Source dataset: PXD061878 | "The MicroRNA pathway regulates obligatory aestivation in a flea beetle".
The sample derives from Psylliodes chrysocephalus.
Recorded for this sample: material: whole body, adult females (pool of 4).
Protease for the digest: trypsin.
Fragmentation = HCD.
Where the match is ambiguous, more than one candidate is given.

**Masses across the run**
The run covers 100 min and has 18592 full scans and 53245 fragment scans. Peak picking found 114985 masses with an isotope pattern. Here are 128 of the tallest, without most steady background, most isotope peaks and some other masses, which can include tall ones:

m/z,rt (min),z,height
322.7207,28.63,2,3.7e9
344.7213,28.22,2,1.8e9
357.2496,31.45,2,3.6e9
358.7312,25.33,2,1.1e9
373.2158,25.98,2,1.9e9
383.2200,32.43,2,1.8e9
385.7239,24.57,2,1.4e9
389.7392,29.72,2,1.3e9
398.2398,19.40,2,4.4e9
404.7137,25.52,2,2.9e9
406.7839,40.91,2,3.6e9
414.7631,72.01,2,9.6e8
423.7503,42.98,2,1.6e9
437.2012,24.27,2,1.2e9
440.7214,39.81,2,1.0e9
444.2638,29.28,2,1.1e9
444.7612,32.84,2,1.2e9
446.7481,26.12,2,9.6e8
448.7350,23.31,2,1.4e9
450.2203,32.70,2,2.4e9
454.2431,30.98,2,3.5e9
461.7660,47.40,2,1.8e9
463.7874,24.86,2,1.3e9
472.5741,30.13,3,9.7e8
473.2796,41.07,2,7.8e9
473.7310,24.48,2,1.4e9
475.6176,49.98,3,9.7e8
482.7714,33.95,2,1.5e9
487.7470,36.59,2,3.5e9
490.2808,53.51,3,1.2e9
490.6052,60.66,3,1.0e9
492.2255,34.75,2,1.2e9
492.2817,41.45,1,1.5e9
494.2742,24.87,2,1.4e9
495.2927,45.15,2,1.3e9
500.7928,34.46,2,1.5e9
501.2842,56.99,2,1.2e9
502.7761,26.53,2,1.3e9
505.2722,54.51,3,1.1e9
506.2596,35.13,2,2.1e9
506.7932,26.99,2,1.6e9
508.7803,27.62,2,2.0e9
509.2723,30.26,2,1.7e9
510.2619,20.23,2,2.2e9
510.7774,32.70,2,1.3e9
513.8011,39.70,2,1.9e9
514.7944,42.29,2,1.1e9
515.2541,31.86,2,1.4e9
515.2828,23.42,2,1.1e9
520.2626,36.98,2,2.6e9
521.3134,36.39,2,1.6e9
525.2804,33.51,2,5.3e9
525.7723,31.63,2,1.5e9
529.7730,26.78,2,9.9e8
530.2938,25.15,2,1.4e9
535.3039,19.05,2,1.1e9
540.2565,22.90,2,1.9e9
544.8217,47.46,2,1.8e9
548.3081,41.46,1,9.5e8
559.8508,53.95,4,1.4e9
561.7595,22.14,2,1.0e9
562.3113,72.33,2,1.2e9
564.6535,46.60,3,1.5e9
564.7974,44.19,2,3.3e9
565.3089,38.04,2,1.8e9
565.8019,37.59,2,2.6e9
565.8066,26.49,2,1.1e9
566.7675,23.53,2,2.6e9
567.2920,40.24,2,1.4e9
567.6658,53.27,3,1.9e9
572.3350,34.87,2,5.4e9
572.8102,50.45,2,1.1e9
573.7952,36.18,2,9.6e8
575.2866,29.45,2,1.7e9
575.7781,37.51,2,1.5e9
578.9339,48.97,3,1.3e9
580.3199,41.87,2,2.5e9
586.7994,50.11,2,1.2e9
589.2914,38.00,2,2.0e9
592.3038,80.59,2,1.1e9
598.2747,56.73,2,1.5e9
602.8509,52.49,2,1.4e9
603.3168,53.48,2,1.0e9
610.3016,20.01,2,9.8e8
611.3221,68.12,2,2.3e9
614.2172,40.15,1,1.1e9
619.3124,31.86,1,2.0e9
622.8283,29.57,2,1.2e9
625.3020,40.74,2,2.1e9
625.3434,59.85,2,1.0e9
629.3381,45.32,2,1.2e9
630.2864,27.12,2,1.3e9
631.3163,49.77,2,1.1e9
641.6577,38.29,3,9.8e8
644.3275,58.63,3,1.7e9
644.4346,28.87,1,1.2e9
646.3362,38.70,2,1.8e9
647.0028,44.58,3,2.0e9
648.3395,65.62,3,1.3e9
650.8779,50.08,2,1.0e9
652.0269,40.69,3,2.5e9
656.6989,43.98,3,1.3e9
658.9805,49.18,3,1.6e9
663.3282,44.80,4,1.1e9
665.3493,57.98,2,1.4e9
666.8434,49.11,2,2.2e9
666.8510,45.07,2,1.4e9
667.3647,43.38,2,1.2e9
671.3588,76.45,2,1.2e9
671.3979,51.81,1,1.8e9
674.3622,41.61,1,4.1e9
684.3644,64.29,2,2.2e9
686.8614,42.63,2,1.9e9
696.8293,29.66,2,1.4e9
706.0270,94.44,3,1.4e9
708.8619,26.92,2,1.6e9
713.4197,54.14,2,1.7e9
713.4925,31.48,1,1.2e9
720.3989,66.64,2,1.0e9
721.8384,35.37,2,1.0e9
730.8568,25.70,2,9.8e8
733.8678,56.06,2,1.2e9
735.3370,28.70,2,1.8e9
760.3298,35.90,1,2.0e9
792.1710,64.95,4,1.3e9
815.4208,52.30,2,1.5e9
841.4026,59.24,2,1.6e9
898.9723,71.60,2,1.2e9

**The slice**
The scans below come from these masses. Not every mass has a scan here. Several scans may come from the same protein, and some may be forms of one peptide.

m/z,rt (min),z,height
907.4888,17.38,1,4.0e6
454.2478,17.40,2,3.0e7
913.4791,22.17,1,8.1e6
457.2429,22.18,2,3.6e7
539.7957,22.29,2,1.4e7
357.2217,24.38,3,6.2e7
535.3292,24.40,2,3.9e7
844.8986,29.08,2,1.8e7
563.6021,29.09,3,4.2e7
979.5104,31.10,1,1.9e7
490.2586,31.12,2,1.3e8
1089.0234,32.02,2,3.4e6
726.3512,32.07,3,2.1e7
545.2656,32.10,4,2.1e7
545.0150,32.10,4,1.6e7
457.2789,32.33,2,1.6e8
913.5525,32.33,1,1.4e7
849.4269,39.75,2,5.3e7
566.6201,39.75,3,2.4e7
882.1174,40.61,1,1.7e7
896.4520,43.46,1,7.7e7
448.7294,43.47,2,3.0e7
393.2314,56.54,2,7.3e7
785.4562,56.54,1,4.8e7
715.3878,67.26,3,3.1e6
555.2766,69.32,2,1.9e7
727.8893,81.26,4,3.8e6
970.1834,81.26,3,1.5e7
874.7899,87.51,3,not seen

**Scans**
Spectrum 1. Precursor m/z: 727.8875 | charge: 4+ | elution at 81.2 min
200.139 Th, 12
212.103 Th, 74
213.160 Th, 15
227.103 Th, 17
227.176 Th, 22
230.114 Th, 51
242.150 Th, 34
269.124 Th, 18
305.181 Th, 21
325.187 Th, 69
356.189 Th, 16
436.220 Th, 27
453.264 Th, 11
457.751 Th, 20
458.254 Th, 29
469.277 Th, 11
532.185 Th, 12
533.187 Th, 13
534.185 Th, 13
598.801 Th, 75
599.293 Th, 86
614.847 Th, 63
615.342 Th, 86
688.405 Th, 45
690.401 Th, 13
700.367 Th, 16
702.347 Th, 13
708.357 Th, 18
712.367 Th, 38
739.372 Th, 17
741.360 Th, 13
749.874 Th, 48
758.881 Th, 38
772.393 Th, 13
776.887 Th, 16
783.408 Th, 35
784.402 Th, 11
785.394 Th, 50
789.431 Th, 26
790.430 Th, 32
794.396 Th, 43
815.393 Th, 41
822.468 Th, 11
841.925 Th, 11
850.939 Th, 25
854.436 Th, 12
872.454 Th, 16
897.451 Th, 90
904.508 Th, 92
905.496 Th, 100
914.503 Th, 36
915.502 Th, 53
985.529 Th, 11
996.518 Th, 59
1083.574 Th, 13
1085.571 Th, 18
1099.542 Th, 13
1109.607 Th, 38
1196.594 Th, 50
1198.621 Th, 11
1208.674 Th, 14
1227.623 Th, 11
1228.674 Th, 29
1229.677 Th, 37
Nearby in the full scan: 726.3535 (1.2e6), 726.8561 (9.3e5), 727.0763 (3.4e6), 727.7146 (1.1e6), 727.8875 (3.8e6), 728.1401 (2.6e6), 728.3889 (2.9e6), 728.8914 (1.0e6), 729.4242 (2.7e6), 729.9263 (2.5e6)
Fragment annotation:
- y3 +SAK, 305.181
- y4 +M, 436.220
- y5 +Y, 599.293
- y6 +L, 712.367
- y7 +A, 783.408
- y8 +N, 897.451
- y9 +V, 996.518
- y10 +L, 1109.607
- y11 +V, 1208.674
- b2 +IQ, 242.150
- b3 +N, 356.189
- b4 +L, 469.277
- b13^2, 708.357
- b14^2 +T, 758.881
- b15^2 +A, 794.396
- b16^2 +L, 850.939
- y2-18, 200.139
- b11-17, 1196.594
- b11-17^2, 598.801
- b14-18^2, 749.874
- b15-18^2, 785.394
- b16-18^2, 841.925
Ranking:
#1 IQNLVDKDSLSSDTALVLVNALYMSAK 0.99
From: Serpin domain-containing protein (PSYICH_LOCUS9329, A0A9P0GEL1)

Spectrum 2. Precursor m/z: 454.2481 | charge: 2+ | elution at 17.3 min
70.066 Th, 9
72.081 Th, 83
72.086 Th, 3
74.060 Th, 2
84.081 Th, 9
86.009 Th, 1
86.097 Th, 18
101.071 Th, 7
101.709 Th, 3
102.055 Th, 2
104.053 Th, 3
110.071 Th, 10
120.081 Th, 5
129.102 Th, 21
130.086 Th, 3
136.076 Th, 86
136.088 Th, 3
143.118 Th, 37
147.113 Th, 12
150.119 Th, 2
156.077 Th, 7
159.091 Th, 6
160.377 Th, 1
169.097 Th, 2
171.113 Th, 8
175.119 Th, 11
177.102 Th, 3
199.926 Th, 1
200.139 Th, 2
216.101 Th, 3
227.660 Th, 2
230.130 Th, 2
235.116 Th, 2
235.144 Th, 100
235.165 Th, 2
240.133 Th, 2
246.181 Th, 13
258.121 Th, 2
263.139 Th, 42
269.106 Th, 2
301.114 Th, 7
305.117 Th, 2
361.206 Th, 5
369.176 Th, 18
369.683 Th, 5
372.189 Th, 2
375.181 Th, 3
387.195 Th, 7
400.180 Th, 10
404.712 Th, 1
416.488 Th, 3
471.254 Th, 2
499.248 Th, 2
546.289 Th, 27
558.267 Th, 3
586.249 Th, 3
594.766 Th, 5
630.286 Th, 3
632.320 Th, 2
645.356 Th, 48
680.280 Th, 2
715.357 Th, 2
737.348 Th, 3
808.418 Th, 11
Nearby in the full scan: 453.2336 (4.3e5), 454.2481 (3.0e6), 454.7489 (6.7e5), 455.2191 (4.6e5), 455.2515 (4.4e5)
Fragment annotation:
- y1 +K, 147.113
- y2 +V, 246.181
- y3 +D, 361.206
- y5 +GQ, 546.289
- y6 +V, 645.356
- y7 +Y, 808.418
- y7^2, 404.712
- b2 +VY, 263.139
- y1-18, 129.102
- y1-17, 130.086
- y4-18, 471.254
- a2, 235.144
- internal GQD, 301.114
- internal VGQD, 400.180
- Imm-V, 72.081
- Imm-K-17, 84.081
- Imm-Q, 101.071
- Imm-Y, 136.076
Ranking:
#1 VYVGQDVK 0.99
From: Serpin domain-containing protein (PSYICH_LOCUS9329, A0A9P0GEL1)

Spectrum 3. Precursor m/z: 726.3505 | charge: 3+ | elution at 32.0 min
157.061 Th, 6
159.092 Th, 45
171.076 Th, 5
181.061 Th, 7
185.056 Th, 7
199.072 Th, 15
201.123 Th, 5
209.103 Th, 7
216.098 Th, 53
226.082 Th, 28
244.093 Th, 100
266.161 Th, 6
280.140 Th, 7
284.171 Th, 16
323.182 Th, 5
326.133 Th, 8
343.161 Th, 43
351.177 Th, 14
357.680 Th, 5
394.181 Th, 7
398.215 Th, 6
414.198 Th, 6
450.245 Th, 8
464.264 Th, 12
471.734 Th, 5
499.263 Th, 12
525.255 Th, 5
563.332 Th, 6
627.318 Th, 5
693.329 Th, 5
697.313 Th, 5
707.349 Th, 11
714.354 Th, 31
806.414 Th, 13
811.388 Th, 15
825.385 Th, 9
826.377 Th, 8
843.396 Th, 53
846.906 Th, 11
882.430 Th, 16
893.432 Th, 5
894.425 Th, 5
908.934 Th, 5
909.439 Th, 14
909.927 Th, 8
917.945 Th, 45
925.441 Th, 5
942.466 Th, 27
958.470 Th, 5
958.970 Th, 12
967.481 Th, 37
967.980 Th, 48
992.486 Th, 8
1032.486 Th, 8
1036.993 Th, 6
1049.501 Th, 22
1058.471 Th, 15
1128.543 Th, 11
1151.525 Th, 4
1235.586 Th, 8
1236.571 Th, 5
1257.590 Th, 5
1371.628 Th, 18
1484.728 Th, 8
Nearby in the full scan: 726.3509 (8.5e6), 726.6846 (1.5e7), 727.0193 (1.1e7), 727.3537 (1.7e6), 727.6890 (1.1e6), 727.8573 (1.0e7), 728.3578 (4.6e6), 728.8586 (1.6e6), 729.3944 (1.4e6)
Fragment annotation:
- y2 +HK, 284.171
- y3 +N, 398.215
- y4 +T, 499.263
- y5 +Q, 627.318
- y6 +S, 714.354
- y6^2, 357.680
- y7 +E, 843.396
- y8 +V, 942.466
- y8^2, 471.734
- y9 +W, 1128.543
- y10 +E, 1257.590
- y11 +N, 1371.628
- y12 +I, 1484.728
- y13^2 +H, 811.388
- y14^2 +A, 846.906
- y15^2 +A, 882.430
- y16^2 +A, 917.945
- y17^2 +V, 967.481
- b2 +NE, 244.093
- b3 +V, 343.161
- b4 +A, 414.198
- b7 +AAH, 693.329
- b8 +I, 806.414
- b10 +NE, 1049.501
- b10^2, 525.255
- b11 +W, 1235.586
- y2-18, 266.161
- y7-18, 825.385
- y7-17, 826.377
- y8-17, 925.441
- y16-18^2, 908.934
- y16-17^2, 909.439
- y17-18^2, 958.470
- y17-17^2, 958.970
- b2-18, 226.082
- b3-17, 326.133
- a2, 216.098
- internal AH, 209.103
- internal AAH, 280.140
- internal AAAH, 351.177
- Imm-W, 159.092
- y17^2+i, 967.980
Ranking:
#1 NEVAAAHINEWVESQTNHK 0.99
From: Serpin domain-containing protein (PSYICH_LOCUS9329, A0A9P0GEL1)

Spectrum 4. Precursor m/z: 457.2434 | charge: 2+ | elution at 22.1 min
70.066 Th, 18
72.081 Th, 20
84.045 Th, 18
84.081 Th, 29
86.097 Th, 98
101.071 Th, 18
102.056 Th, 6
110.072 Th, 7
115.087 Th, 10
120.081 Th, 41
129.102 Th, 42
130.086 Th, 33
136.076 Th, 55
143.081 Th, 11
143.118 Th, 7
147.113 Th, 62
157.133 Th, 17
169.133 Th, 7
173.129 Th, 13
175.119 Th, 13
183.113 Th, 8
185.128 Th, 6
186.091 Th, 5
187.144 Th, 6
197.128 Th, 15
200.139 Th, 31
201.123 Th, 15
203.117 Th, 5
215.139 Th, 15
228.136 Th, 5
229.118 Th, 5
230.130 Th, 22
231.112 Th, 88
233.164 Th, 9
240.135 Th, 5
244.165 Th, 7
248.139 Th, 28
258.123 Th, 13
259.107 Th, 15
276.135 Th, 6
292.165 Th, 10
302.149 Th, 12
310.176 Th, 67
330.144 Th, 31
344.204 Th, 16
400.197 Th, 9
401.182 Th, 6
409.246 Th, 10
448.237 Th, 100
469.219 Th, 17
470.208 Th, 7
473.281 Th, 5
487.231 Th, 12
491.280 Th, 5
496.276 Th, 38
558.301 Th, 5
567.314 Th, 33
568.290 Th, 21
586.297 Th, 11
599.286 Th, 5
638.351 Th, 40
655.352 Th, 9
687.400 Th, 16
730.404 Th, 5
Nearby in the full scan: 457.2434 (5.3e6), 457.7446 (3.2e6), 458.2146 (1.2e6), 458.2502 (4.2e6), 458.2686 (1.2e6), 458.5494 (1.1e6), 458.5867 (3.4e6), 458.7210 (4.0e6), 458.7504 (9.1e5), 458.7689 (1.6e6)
Fragment annotation:
- y1 +K, 147.113
- y2 +Y, 310.176
- y3 +V, 409.246
- y4 +S, 496.276
- y5 +A, 567.314
- y6 +A, 638.351
- b2 +QF, 276.135
- y1-18, 129.102
- y1-17, 130.086
- y2-18, 292.165
- b2-18, 258.123
- b2-17, 259.107
- b3-17, 330.144
- b4-18, 400.197
- b4-17, 401.182
- b5-18, 487.231
- b6-18, 586.297
- a1, 101.071
- a2, 248.139
- p-18^2, 448.237
- internal AA-28, 115.087
- internal AA, 143.081
- Imm-V, 72.081
- Imm-Q-17, 84.045
- Imm-K-17, 84.081
- Imm-F, 120.081
- Imm-Y, 136.076
Ranking:
#1 QFAASVYK 0.99
From: Serpin domain-containing protein (PSYICH_LOCUS9329, A0A9P0GEL1)

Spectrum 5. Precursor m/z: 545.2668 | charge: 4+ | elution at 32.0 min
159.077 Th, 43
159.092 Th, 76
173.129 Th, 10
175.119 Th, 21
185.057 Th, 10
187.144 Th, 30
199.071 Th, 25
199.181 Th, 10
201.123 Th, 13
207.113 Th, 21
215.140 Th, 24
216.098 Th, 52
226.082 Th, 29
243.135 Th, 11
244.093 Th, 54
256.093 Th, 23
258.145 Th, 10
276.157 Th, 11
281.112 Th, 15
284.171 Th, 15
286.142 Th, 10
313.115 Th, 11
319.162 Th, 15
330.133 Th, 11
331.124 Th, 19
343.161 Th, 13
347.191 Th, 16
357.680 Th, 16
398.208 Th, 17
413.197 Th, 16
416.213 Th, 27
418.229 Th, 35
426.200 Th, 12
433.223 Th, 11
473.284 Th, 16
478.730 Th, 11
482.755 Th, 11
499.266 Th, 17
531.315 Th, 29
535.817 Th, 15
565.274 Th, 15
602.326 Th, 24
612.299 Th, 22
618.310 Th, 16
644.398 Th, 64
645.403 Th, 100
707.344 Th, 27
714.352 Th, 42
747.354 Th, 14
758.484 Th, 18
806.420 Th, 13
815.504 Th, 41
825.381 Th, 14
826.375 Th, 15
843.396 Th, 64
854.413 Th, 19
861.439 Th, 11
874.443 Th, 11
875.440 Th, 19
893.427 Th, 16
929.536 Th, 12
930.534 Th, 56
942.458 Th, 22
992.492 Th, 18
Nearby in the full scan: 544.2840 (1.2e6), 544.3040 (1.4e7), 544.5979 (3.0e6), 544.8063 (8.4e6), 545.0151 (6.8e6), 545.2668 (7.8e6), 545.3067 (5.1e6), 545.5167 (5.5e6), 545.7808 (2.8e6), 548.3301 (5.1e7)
Fragment annotation:
- y2 +HK, 284.171
- y4 +TN, 499.266
- y6 +SQ, 714.352
- y6^2, 357.680
- y7 +E, 843.396
- y8 +V, 942.458
- y16^3, 612.299
- b2 +NE, 244.093
- b3 +V, 343.161
- b8, 806.420
- y7-18, 825.381
- y7-17, 826.375
- y7-18^2, 413.197
- b2-18, 226.082
- a2, 216.098
- Imm-W, 159.092
Ranking:
#1 NEVAAAHINEWVESQTNHK selected as M+1 0.99
From: Serpin domain-containing protein (PSYICH_LOCUS9329, A0A9P0GEL1)

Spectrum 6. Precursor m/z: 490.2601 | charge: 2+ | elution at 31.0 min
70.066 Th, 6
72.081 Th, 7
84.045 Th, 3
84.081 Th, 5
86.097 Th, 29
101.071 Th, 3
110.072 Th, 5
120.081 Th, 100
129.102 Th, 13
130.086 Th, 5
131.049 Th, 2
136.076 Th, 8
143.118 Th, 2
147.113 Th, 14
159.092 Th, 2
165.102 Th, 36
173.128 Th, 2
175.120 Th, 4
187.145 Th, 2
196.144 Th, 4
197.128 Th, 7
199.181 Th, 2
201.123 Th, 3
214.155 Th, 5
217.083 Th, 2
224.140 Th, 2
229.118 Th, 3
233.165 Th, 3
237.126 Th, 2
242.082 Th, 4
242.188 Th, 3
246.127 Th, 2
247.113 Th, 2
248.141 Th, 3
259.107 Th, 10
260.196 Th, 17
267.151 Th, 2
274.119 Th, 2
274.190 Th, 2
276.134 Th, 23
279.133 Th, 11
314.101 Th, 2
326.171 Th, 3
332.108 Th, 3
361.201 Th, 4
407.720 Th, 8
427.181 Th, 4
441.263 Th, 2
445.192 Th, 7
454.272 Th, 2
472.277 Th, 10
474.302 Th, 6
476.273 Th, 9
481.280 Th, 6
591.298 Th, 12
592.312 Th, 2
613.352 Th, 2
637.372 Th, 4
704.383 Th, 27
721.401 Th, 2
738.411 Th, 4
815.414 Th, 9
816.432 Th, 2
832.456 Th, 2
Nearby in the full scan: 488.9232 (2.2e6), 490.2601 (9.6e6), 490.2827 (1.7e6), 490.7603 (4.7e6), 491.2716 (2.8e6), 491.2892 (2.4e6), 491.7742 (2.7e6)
Fragment annotation:
- y1 +K, 147.113
- y2 +I, 260.196
- y4 +SE, 476.273
- y5 +D, 591.298
- y6 +I, 704.383
- b2 +FQ, 276.134
- y1-18, 129.102
- y1-17, 130.086
- y2-18, 242.188
- y7-17, 815.414
- y7-18^2, 407.720
- b2-17, 259.107
- a2, 248.141
- internal ID-28, 201.123
- internal SE, 217.083
- internal ID, 229.118
- internal DSE-18, 314.101
- internal DSE, 332.108
- internal IDSE, 445.192
- Imm-E-18, 84.045
- Imm-K-17, 84.081
- Imm-L/I, 86.097
- Imm-Q, 101.071
- Imm-F, 120.081
Ranking:
#1 FQIDSEIK 0.95
From: Serpin domain-containing protein (PSYICH_LOCUS9329, A0A9P0GEL1)

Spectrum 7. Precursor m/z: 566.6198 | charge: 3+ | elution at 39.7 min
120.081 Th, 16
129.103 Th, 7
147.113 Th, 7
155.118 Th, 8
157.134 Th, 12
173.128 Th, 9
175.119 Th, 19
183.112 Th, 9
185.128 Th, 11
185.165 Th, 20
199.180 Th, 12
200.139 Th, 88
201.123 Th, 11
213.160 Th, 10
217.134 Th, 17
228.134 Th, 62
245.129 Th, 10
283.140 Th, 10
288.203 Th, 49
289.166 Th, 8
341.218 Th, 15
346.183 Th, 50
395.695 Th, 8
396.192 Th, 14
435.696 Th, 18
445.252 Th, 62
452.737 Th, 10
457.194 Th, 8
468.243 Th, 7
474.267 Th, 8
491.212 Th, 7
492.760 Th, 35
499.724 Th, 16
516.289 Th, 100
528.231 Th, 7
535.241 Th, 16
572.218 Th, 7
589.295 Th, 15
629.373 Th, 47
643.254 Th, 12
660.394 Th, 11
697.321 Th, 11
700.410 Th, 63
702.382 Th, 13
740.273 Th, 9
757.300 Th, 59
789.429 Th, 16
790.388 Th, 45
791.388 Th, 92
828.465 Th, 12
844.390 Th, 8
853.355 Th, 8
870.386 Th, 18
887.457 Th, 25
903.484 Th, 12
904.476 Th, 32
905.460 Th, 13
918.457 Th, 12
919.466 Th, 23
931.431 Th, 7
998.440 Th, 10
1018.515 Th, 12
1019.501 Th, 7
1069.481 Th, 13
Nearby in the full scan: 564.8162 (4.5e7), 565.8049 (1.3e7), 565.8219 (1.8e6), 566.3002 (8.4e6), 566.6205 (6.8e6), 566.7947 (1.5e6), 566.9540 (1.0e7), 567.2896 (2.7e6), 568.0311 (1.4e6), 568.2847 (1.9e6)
Fragment annotation:
- y1 +R, 175.119
- y2 +N, 289.166
- y3 +G, 346.183
- y4 +V, 445.252
- y5 +A, 516.289
- y6 +L, 629.373
- y7 +A, 700.410
- y8 +Q, 828.465
- b5, 528.231
- b6 +D, 643.254
- b7 +N, 757.300
- b8 +L, 870.386
- b9 +Q, 998.440
- b10 +A, 1069.481
- b7-17, 740.273
- b8-17, 853.355
- internal AVG, 228.134
- internal LAVG, 341.218
- internal PTEE, 457.194
- internal PTEED, 572.218
Ranking:
#1 APTEEDNLQALAVGNR 0.99
From: Serpin domain-containing protein (PSYICH_LOCUS9329, A0A9P0GEL1)

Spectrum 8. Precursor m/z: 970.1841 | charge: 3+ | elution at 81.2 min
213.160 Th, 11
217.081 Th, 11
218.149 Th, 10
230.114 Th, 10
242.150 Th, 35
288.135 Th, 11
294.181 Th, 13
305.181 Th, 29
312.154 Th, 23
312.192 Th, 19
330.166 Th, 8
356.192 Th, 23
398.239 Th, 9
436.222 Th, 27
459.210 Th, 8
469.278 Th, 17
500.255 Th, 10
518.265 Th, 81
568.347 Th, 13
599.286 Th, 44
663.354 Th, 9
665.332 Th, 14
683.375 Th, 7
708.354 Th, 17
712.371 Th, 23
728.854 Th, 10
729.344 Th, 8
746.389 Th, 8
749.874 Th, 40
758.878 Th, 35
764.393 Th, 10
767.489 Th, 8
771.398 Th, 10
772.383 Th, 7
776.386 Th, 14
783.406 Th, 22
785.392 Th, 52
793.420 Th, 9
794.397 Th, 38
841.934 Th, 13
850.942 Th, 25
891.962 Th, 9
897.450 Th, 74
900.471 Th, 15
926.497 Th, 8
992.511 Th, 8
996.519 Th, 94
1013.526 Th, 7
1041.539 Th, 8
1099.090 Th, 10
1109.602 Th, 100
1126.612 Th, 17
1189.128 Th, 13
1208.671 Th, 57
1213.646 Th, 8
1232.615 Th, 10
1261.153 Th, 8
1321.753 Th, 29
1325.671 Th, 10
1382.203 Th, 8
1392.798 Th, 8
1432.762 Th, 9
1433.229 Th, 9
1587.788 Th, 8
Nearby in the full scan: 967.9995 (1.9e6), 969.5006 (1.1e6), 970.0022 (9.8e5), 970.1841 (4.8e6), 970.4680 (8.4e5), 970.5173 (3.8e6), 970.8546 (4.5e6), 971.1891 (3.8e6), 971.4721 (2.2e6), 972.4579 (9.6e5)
The same neutral mass as scan 1, in a different charge state and at about the same time. Shared peaks include that scan's y4, y5, y6, y7, y8, y9, y10 and y11.
Fragment annotation:
- y2 +AK, 218.149
- y3 +S, 305.181
- y4 +M, 436.222
- y5 +Y, 599.286
- y6 +L, 712.371
- y7 +A, 783.406
- y8 +N, 897.450
- y9 +V, 996.519
- y10 +L, 1109.602
- y11 +V, 1208.671
- y12 +L, 1321.753
- y13 +A, 1392.798
- y17^2, 891.962
- b2 +IQ, 242.150
- b3 +N, 356.192
- b4 +L, 469.278
- b5 +V, 568.347
- b6 +D, 683.375
- b8 +KD, 926.497
- b9 +S, 1013.526
- b10 +L, 1126.612
- b11 +S, 1213.646
- b13^2 +SD, 708.354
- b14^2 +T, 758.878
- b15 +A, 1587.788
- b15^2, 794.397
- b16^2 +L, 850.942
- b17^2 +V, 900.471
- b21^2, 1099.090
- b14-18^2, 749.874
- b15-18^2, 785.392
- b16-18^2, 841.934
- internal LV, 213.160
- internal DT, 217.081
- internal LVNA, 398.239
Ranking:
#1 IQNLVDKDSLSSDTALVLVNALYMSAK 0.99
From: Serpin domain-containing protein (PSYICH_LOCUS9329, A0A9P0GEL1)

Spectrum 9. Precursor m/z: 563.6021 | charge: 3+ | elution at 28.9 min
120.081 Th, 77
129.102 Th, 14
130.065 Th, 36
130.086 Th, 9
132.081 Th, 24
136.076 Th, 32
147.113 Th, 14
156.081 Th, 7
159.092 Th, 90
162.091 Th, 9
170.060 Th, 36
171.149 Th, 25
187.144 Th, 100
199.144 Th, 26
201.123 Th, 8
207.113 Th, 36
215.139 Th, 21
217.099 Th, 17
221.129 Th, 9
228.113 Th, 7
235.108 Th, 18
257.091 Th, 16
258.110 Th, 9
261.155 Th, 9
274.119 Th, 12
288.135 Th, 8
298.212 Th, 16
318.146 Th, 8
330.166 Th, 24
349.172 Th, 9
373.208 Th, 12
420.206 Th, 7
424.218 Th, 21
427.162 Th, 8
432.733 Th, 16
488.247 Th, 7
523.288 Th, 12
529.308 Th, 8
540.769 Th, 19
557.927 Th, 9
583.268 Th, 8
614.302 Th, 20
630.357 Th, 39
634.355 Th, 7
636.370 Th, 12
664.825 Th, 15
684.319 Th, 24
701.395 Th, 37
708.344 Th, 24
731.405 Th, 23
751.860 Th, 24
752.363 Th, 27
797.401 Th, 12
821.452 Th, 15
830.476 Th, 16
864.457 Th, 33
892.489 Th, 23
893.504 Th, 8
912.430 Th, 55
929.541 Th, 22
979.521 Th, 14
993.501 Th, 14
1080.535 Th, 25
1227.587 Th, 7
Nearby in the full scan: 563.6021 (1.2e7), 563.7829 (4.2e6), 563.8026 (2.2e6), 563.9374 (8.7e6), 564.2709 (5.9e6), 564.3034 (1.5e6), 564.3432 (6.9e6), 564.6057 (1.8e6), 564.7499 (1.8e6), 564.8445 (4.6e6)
Fragment annotation:
- y1 +K, 147.113
- y3 +PE, 373.208
- y4 +R, 529.308
- y5 +T, 630.357
- y6 +A, 701.395
- y7 +Y, 864.457
- y7^2, 432.733
- y8 +E, 993.501
- y9 +S, 1080.535
- y9^2, 540.769
- y10^2 +F, 614.302
- y11^2 +T, 664.825
- y12^2 +S, 708.344
- y13^2 +S, 751.860
- b2 +WS, 274.119
- y1-18, 129.102
- y1-17, 130.086
- y7-17^2, 424.218
- y8-18^2, 488.247
- p-17^3, 557.927
- Imm-F, 120.081
- Imm-Y, 136.076
- Imm-W, 159.092
- y13^2+i, 752.363
Ranking:
#1 WSSTFSEYATRPEK 0.99
From: Serpin domain-containing protein (PSYICH_LOCUS9329, A0A9P0GEL1)
Probable co-eluting peptide: FSAGQIVYNK (2+, m/z 563.80): b2 235.108, y2 261.155, y4 523.288, y5 636.370, y7 821.452, y8 892.489, y9 979.521

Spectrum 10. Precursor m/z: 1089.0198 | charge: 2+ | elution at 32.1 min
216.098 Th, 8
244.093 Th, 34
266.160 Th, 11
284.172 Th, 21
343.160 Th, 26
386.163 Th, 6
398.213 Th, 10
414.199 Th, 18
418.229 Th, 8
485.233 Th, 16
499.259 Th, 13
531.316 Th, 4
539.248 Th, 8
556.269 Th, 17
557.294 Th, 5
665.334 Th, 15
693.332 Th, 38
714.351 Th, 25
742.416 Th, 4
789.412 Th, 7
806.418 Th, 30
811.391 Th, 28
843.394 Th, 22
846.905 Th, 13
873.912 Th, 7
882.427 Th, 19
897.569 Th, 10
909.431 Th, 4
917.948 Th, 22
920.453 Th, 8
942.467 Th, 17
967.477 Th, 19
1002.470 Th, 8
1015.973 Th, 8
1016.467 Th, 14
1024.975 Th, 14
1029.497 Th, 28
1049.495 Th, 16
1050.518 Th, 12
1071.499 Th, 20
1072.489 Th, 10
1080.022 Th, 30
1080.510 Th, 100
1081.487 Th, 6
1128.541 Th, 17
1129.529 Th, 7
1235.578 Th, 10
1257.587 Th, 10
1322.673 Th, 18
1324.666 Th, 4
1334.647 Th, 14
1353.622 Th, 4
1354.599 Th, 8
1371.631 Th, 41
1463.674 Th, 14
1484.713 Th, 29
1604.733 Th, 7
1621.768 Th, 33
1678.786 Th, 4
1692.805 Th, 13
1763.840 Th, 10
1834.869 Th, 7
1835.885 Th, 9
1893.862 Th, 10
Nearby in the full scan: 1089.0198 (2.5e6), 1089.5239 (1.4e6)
Same neutral mass as scan 3, at another charge and at about the same time. Shared peaks include scan 3's y10, y11, y12, y13^2, y14^2, y15^2, y16^2 and y17^2.
Fragment annotation:
- y2 +HK, 284.172
- y3 +N, 398.213
- y4 +T, 499.259
- y6 +SQ, 714.351
- y7 +E, 843.394
- y8 +V, 942.467
- y9 +W, 1128.541
- y10 +E, 1257.587
- y11 +N, 1371.631
- y12 +I, 1484.713
- y13 +H, 1621.768
- y13^2, 811.391
- y14 +A, 1692.805
- y14^2, 846.905
- y15 +A, 1763.840
- y15^2, 882.427
- y16 +A, 1834.869
- y16^2, 917.948
- y17^2 +V, 967.477
- b2 +NE, 244.093
- b3 +V, 343.160
- b4 +A, 414.199
- b5 +A, 485.233
- b6 +A, 556.269
- b7 +H, 693.332
- b8 +I, 806.418
- b9 +N, 920.453
- b10 +E, 1049.495
- b11 +W, 1235.578
- b12 +V, 1334.647
- b13 +E, 1463.674
- b15 +SQ, 1678.786
- b17 +TN, 1893.862
- b18^2 +H, 1015.973
- y2-18, 266.160
- y11-18, 1353.622
- y11-17, 1354.599
- y13-17, 1604.733
- y15-17^2, 873.912
- y16-17^2, 909.431
- b6-17, 539.248
- a2, 216.098
- a7, 665.334
- p-18^2, 1080.022
- p-17^2, 1080.510
- b18^2+i, 1016.467
- y16+i, 1835.885
Ranking:
#1 NEVAAAHINEWVESQTNHK 0.99
From: Serpin domain-containing protein (PSYICH_LOCUS9329, A0A9P0GEL1)

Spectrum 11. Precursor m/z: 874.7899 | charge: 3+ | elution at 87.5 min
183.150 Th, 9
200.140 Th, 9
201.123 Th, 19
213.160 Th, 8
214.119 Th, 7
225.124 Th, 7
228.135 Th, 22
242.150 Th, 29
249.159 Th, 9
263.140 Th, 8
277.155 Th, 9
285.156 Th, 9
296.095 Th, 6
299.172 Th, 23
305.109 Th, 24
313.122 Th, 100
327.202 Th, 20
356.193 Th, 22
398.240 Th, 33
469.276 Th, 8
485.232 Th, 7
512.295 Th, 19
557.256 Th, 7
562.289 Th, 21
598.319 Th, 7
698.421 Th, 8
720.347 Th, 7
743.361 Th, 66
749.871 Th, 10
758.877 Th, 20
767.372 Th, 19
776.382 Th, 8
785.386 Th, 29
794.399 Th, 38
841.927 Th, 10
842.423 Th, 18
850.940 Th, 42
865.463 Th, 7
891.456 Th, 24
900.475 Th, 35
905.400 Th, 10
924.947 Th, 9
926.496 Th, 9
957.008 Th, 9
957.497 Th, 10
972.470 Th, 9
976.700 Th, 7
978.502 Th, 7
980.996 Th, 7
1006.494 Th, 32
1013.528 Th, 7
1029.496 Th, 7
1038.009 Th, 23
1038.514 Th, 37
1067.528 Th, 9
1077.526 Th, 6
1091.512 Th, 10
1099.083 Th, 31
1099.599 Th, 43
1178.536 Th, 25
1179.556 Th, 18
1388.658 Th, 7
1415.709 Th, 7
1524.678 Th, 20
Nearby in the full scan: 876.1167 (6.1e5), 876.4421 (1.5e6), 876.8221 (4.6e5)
Compared with scan 1, the neutral mass is about 286.17 Da lighter. Shared peaks include that scan's b2, b3, b4, b14^2, b15^2 and b16^2. Shifted by that mass: that scan's y5 to 313.122 (y2 here).
Fragment annotation:
- y2 +YM, 313.122
- b2 +IQ, 242.150
- b3 +N, 356.193
- b4 +L, 469.276
- b8, 926.496
- b9 +S, 1013.528
- b13, 1415.709
- b14^2 +T, 758.877
- b15^2 +A, 794.399
- b16^2 +L, 850.940
- b17^2 +V, 900.475
- b18^2 +L, 957.008
- b21^2 +VNA, 1099.083
- b2-17, 225.124
- b11-18^2, 598.319
- b14-18^2, 749.871
- b15-18^2, 785.386
- b16-18^2, 841.927
- b16-17^2, 842.423
- internal NL-28, 200.140
- internal SL, 201.123
- internal LV, 213.160
- internal VN, 214.119
- internal NL, 228.135
- internal LY-28, 249.159
- internal LY, 277.155
- internal VNA, 285.156
- internal NAL, 299.172
- internal NLV, 327.202
- internal LVNA, 398.240
Ranking:
#1 IQNLVDKDSLSSDTALVLVNALYM 0.90
From: Serpin domain-containing protein (PSYICH_LOCUS9329, A0A9P0GEL1)

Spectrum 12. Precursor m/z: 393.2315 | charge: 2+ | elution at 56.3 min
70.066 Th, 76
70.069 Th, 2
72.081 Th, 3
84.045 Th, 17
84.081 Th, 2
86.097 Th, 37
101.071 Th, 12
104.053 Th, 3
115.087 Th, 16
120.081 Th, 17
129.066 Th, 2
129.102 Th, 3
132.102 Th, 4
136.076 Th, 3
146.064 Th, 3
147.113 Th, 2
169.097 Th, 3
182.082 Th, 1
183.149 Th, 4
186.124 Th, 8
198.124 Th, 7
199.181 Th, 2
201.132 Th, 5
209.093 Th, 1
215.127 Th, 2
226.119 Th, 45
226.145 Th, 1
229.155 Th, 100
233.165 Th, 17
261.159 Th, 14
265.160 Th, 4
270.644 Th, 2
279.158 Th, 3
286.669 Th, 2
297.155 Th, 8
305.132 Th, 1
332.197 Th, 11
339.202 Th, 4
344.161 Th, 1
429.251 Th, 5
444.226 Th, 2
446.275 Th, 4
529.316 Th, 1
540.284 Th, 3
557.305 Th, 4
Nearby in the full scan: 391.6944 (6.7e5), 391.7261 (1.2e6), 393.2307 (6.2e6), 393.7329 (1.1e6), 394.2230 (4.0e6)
Fragment annotation:
- y1 +L, 132.102
- y2 +P, 229.155
- b2 +LF, 261.159
- b3 +A, 332.197
- b4 +P, 429.251
- b5 +Q, 557.305
- y3-18, 339.202
- b5-17, 540.284
- a2, 233.165
- a5, 529.316
- internal AP, 169.097
- internal PQ-28, 198.124
- internal PQ, 226.119
- internal APQ, 297.155
- internal FAPQ, 444.226
- Imm-P, 70.066
- Imm-Q-17, 84.045
- Imm-L/I, 86.097
- Imm-Q, 101.071
- Imm-F, 120.081
Ranking:
#1 LFAPQPL 0.90
From: Serpin domain-containing protein (PSYICH_LOCUS9329, A0A9P0GEL1)

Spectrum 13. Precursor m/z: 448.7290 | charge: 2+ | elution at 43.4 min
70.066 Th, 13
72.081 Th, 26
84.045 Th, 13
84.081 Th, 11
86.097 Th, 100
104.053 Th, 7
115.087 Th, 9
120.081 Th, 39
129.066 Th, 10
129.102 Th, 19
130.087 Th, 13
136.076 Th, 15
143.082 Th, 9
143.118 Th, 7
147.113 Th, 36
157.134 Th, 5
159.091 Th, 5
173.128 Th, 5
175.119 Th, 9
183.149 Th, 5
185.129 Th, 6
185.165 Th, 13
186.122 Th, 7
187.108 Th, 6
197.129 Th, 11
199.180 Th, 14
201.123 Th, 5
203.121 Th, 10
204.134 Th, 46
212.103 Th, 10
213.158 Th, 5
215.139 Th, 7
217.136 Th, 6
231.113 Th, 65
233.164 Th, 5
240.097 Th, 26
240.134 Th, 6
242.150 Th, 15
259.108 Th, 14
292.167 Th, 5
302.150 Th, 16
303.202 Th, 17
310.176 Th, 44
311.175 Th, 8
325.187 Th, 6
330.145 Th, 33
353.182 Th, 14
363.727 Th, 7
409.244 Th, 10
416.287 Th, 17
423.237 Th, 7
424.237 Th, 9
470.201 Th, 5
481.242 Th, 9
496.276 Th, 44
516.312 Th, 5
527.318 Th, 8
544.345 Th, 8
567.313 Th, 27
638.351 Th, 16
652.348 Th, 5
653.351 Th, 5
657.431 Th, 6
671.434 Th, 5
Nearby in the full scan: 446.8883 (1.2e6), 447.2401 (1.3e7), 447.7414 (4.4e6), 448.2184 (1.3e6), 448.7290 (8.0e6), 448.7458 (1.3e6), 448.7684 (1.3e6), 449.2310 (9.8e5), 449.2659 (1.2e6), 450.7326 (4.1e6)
Compared with scan 4, the neutral mass is about 17.03 Da lighter. Recurring here: that scan's y1, y2, y3, y4, y5 and y6. Moved by the same mass: scan 4's b2 to 259.108.
Fragment annotation:
- y1 +K, 147.113
- y2 +Y, 310.176
- y3 +V, 409.244
- y4 +S, 496.276
- y5 +A, 567.313
- y6 +A, 638.351
- b2 +[-17.0265]-QF, 259.108
- b3 +A, 330.145
- y1-18, 129.102
- y1-17, 130.087
- y2-18, 292.167
- b5-18, 470.201
- a1, 84.045
- a2, 231.113
- a3, 302.150
- internal AA-28, 115.087
- internal AA, 143.082
- internal SV, 187.108
- Imm-V, 72.081
- Imm-K-17, 84.081
- Imm-F, 120.081
- Imm-Y, 136.076
Ranking:
#1 [-17.0265]-QFAASVYK 0.99
From: Serpin domain-containing protein (PSYICH_LOCUS9329, A0A9P0GEL1)

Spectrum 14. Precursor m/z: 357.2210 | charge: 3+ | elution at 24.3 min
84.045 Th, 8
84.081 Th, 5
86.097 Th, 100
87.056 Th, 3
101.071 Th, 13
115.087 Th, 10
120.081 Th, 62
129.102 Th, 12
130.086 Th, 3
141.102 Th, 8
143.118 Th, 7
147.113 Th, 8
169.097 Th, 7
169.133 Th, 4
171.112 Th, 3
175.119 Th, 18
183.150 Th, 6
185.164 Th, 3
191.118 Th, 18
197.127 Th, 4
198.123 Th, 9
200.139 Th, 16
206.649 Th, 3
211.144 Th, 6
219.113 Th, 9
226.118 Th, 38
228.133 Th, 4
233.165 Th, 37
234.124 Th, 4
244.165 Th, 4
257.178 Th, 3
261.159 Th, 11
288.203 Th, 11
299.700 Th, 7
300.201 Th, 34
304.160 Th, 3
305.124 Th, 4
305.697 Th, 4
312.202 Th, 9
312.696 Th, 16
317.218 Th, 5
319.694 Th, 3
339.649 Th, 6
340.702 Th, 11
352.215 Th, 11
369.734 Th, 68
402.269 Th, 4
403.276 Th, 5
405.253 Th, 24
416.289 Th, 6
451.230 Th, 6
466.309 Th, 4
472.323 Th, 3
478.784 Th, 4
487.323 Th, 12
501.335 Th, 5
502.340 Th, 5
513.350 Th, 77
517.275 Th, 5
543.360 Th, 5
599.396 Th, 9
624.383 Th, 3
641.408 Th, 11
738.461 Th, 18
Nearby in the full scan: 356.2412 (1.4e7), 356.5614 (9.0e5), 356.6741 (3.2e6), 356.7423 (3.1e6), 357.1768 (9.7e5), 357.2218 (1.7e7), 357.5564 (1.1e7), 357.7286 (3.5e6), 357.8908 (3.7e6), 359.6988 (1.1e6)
Fragment annotation:
- y1 +R, 175.119
- y4 +PLK, 513.350
- y4^2, 257.178
- y5 +Q, 641.408
- y6 +P, 738.461
- y6^2, 369.734
- y7^2 +A, 405.253
- y8^2 +F, 478.784
- b2 +LF, 261.159
- y3-17^2, 200.139
- y5-17, 624.383
- y5-17^2, 312.696
- a2, 233.165
- internal AP-28, 141.102
- internal AP, 169.097
- internal PL-28, 183.150
- internal FA-28, 191.118
- internal PQ-28, 198.123
- internal PL, 211.144
- internal FA, 219.113
- internal PQ, 226.118
- Imm-Q-17, 84.045
- Imm-K-17, 84.081
- Imm-L/I, 86.097
- Imm-Q, 101.071
- Imm-F, 120.081
Ranking:
#1 LFAPQPLKR 0.99
From: Serpin domain-containing protein (PSYICH_LOCUS9329, A0A9P0GEL1)

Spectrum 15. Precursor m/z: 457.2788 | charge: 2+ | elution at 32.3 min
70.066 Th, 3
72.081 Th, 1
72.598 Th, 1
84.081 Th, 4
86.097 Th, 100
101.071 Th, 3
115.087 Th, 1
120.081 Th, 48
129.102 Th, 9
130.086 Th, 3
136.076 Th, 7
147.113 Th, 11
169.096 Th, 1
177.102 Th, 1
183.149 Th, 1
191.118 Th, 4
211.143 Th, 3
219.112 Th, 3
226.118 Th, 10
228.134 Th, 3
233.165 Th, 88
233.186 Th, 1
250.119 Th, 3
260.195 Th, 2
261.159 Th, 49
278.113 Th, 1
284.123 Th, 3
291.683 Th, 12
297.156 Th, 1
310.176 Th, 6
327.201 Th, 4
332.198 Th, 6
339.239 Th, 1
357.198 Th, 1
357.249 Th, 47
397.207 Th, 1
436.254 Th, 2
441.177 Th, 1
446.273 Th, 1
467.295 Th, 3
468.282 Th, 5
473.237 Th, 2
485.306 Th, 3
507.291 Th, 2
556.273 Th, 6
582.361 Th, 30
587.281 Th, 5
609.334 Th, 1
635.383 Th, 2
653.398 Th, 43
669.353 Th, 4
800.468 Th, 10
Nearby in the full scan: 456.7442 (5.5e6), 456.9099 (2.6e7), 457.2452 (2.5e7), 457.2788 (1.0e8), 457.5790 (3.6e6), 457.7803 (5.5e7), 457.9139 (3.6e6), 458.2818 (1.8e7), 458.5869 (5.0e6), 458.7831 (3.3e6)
Compared with scan 12, the neutral mass is about 128.09 Da heavier. The peaks in common include that scan's b2 and b3. Shifted by that mass: that scan's y1 to 260.195 (y2 here), y2 to 357.249 (y3 here).
Fragment annotation:
- y1 +K, 147.113
- y2 +L, 260.195
- y3 +P, 357.249
- y4 +Q, 485.306
- y5 +P, 582.361
- y5^2, 291.683
- y6 +A, 653.398
- y6^2, 327.201
- y7 +F, 800.468
- b2 +LF, 261.159
- b3 +A, 332.198
- y1-18, 129.102
- y1-17, 130.086
- y3-18, 339.239
- y4-18, 467.295
- y4-17, 468.282
- a2, 233.165
- internal AP, 169.096
- internal PL-28, 183.149
- internal FA-28, 191.118
- internal PL, 211.143
- internal FA, 219.112
- internal PQ, 226.118
- internal APQ, 297.156
- internal PQPL, 436.254
- Imm-P, 70.066
- Imm-K-17, 84.081
- Imm-L/I, 86.097
- Imm-Q, 101.071
- Imm-F, 120.081
Ranking:
#1 LFAPQPLK 0.99
From: Serpin domain-containing protein (PSYICH_LOCUS9329, A0A9P0GEL1)
Probable co-eluting peptide: SGKPADLLNYYK (3+, m/z 456.91): y2 310.176, y3 473.237, b6 556.273, y4 587.281, b7 669.353

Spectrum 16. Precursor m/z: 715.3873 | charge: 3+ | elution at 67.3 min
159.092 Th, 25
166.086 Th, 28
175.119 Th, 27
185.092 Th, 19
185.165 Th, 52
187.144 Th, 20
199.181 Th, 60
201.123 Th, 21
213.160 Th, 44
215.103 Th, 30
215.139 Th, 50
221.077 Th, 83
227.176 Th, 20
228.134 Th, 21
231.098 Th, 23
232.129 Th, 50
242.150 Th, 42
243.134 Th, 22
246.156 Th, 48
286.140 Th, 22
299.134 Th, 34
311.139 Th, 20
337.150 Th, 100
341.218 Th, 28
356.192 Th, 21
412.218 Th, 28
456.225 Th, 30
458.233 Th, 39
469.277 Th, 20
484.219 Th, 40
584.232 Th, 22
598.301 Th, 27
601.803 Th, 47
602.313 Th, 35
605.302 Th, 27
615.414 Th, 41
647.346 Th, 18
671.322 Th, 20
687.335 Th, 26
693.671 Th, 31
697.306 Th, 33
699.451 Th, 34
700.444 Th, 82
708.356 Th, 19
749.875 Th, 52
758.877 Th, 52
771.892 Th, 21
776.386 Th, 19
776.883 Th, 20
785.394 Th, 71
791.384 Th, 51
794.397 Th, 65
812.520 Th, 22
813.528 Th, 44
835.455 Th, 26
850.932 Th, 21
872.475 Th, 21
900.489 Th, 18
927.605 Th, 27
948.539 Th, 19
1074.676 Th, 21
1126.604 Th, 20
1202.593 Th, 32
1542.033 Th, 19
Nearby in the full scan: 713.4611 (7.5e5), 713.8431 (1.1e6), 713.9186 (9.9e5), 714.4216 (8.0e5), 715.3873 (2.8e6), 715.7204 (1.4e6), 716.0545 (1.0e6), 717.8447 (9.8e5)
Compared with scan 11, the neutral mass is about 478.21 Da lighter. Shared peaks include that scan's b2, b3, b4, b14^2, b15^2 and b16^2.
Fragment annotation:
- y2 +VN, 232.129
- b2 +IQ, 242.150
- b3 +N, 356.192
- b4 +L, 469.277
- b10, 1126.604
- b13^2 +SSD, 708.356
- b14^2 +T, 758.877
- b15^2 +A, 794.397
- b16^2 +L, 850.932
- y2-17, 215.103
- b14-18^2, 749.875
- b15-18^2, 785.394
Ranking:
#1 IQNLVDKDSLSSDTALVLVN 0.99
From: Serpin domain-containing protein (PSYICH_LOCUS9329, A0A9P0GEL1)

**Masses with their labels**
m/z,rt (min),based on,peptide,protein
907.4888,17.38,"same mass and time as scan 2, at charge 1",VYVGQDVK,Serpin domain-containing protein (A0A9P0GEL1)
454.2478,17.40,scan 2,VYVGQDVK,Serpin domain-containing protein (A0A9P0GEL1)
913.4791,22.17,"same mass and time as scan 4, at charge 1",QFAASVYK,Serpin domain-containing protein (A0A9P0GEL1)
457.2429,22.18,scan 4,QFAASVYK,Serpin domain-containing protein (A0A9P0GEL1)
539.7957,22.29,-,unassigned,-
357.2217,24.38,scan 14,LFAPQPLKR,Serpin domain-containing protein (A0A9P0GEL1)
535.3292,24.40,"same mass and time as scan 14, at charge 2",LFAPQPLKR,Serpin domain-containing protein (A0A9P0GEL1)
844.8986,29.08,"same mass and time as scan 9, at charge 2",WSSTFSEYATRPEK,Serpin domain-containing protein (A0A9P0GEL1)
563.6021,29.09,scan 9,WSSTFSEYATRPEK,Serpin domain-containing protein (A0A9P0GEL1)
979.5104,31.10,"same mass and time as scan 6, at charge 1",FQIDSEIK,Serpin domain-containing protein (A0A9P0GEL1)
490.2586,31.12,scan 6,FQIDSEIK,Serpin domain-containing protein (A0A9P0GEL1)
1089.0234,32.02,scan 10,NEVAAAHINEWVESQTNHK,Serpin domain-containing protein (A0A9P0GEL1)
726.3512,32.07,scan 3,NEVAAAHINEWVESQTNHK,Serpin domain-containing protein (A0A9P0GEL1)
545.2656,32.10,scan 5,NEVAAAHINEWVESQTNHK selected as M+1,Serpin domain-containing protein (A0A9P0GEL1)
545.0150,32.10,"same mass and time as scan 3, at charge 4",NEVAAAHINEWVESQTNHK,Serpin domain-containing protein (A0A9P0GEL1)
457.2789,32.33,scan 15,LFAPQPLK,Serpin domain-containing protein (A0A9P0GEL1)
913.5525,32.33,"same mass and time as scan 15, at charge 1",LFAPQPLK,Serpin domain-containing protein (A0A9P0GEL1)
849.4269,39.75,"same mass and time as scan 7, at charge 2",APTEEDNLQALAVGNR,Serpin domain-containing protein (A0A9P0GEL1)
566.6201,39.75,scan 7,APTEEDNLQALAVGNR,Serpin domain-containing protein (A0A9P0GEL1)
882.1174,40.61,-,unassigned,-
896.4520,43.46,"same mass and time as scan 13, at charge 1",[-17.0265]-QFAASVYK,Serpin domain-containing protein (A0A9P0GEL1)
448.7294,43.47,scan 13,[-17.0265]-QFAASVYK,Serpin domain-containing protein (A0A9P0GEL1)
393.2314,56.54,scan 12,LFAPQPL,Serpin domain-containing protein (A0A9P0GEL1)
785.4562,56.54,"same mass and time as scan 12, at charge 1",LFAPQPL,Serpin domain-containing protein (A0A9P0GEL1)
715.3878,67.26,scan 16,IQNLVDKDSLSSDTALVLVN,Serpin domain-containing protein (A0A9P0GEL1)
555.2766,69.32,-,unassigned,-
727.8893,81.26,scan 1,IQNLVDKDSLSSDTALVLVNALYMSAK,Serpin domain-containing protein (A0A9P0GEL1)
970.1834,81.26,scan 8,IQNLVDKDSLSSDTALVLVNALYMSAK,Serpin domain-containing protein (A0A9P0GEL1)
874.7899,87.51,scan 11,IQNLVDKDSLSSDTALVLVNALYM,Serpin domain-containing protein (A0A9P0GEL1)

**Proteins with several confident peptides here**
- Scans 1, 2, 3, 4, 5, 6, 7, 8, 9, 10, 11, 12, 13, 14, 15 and 16: 12 peptides of Serpin domain-containing protein (PSYICH_LOCUS9329, A0A9P0GEL1). These scans cover residues 17-40, 115-122, 147-206, 271-279 and 289-296 of its 395 residues.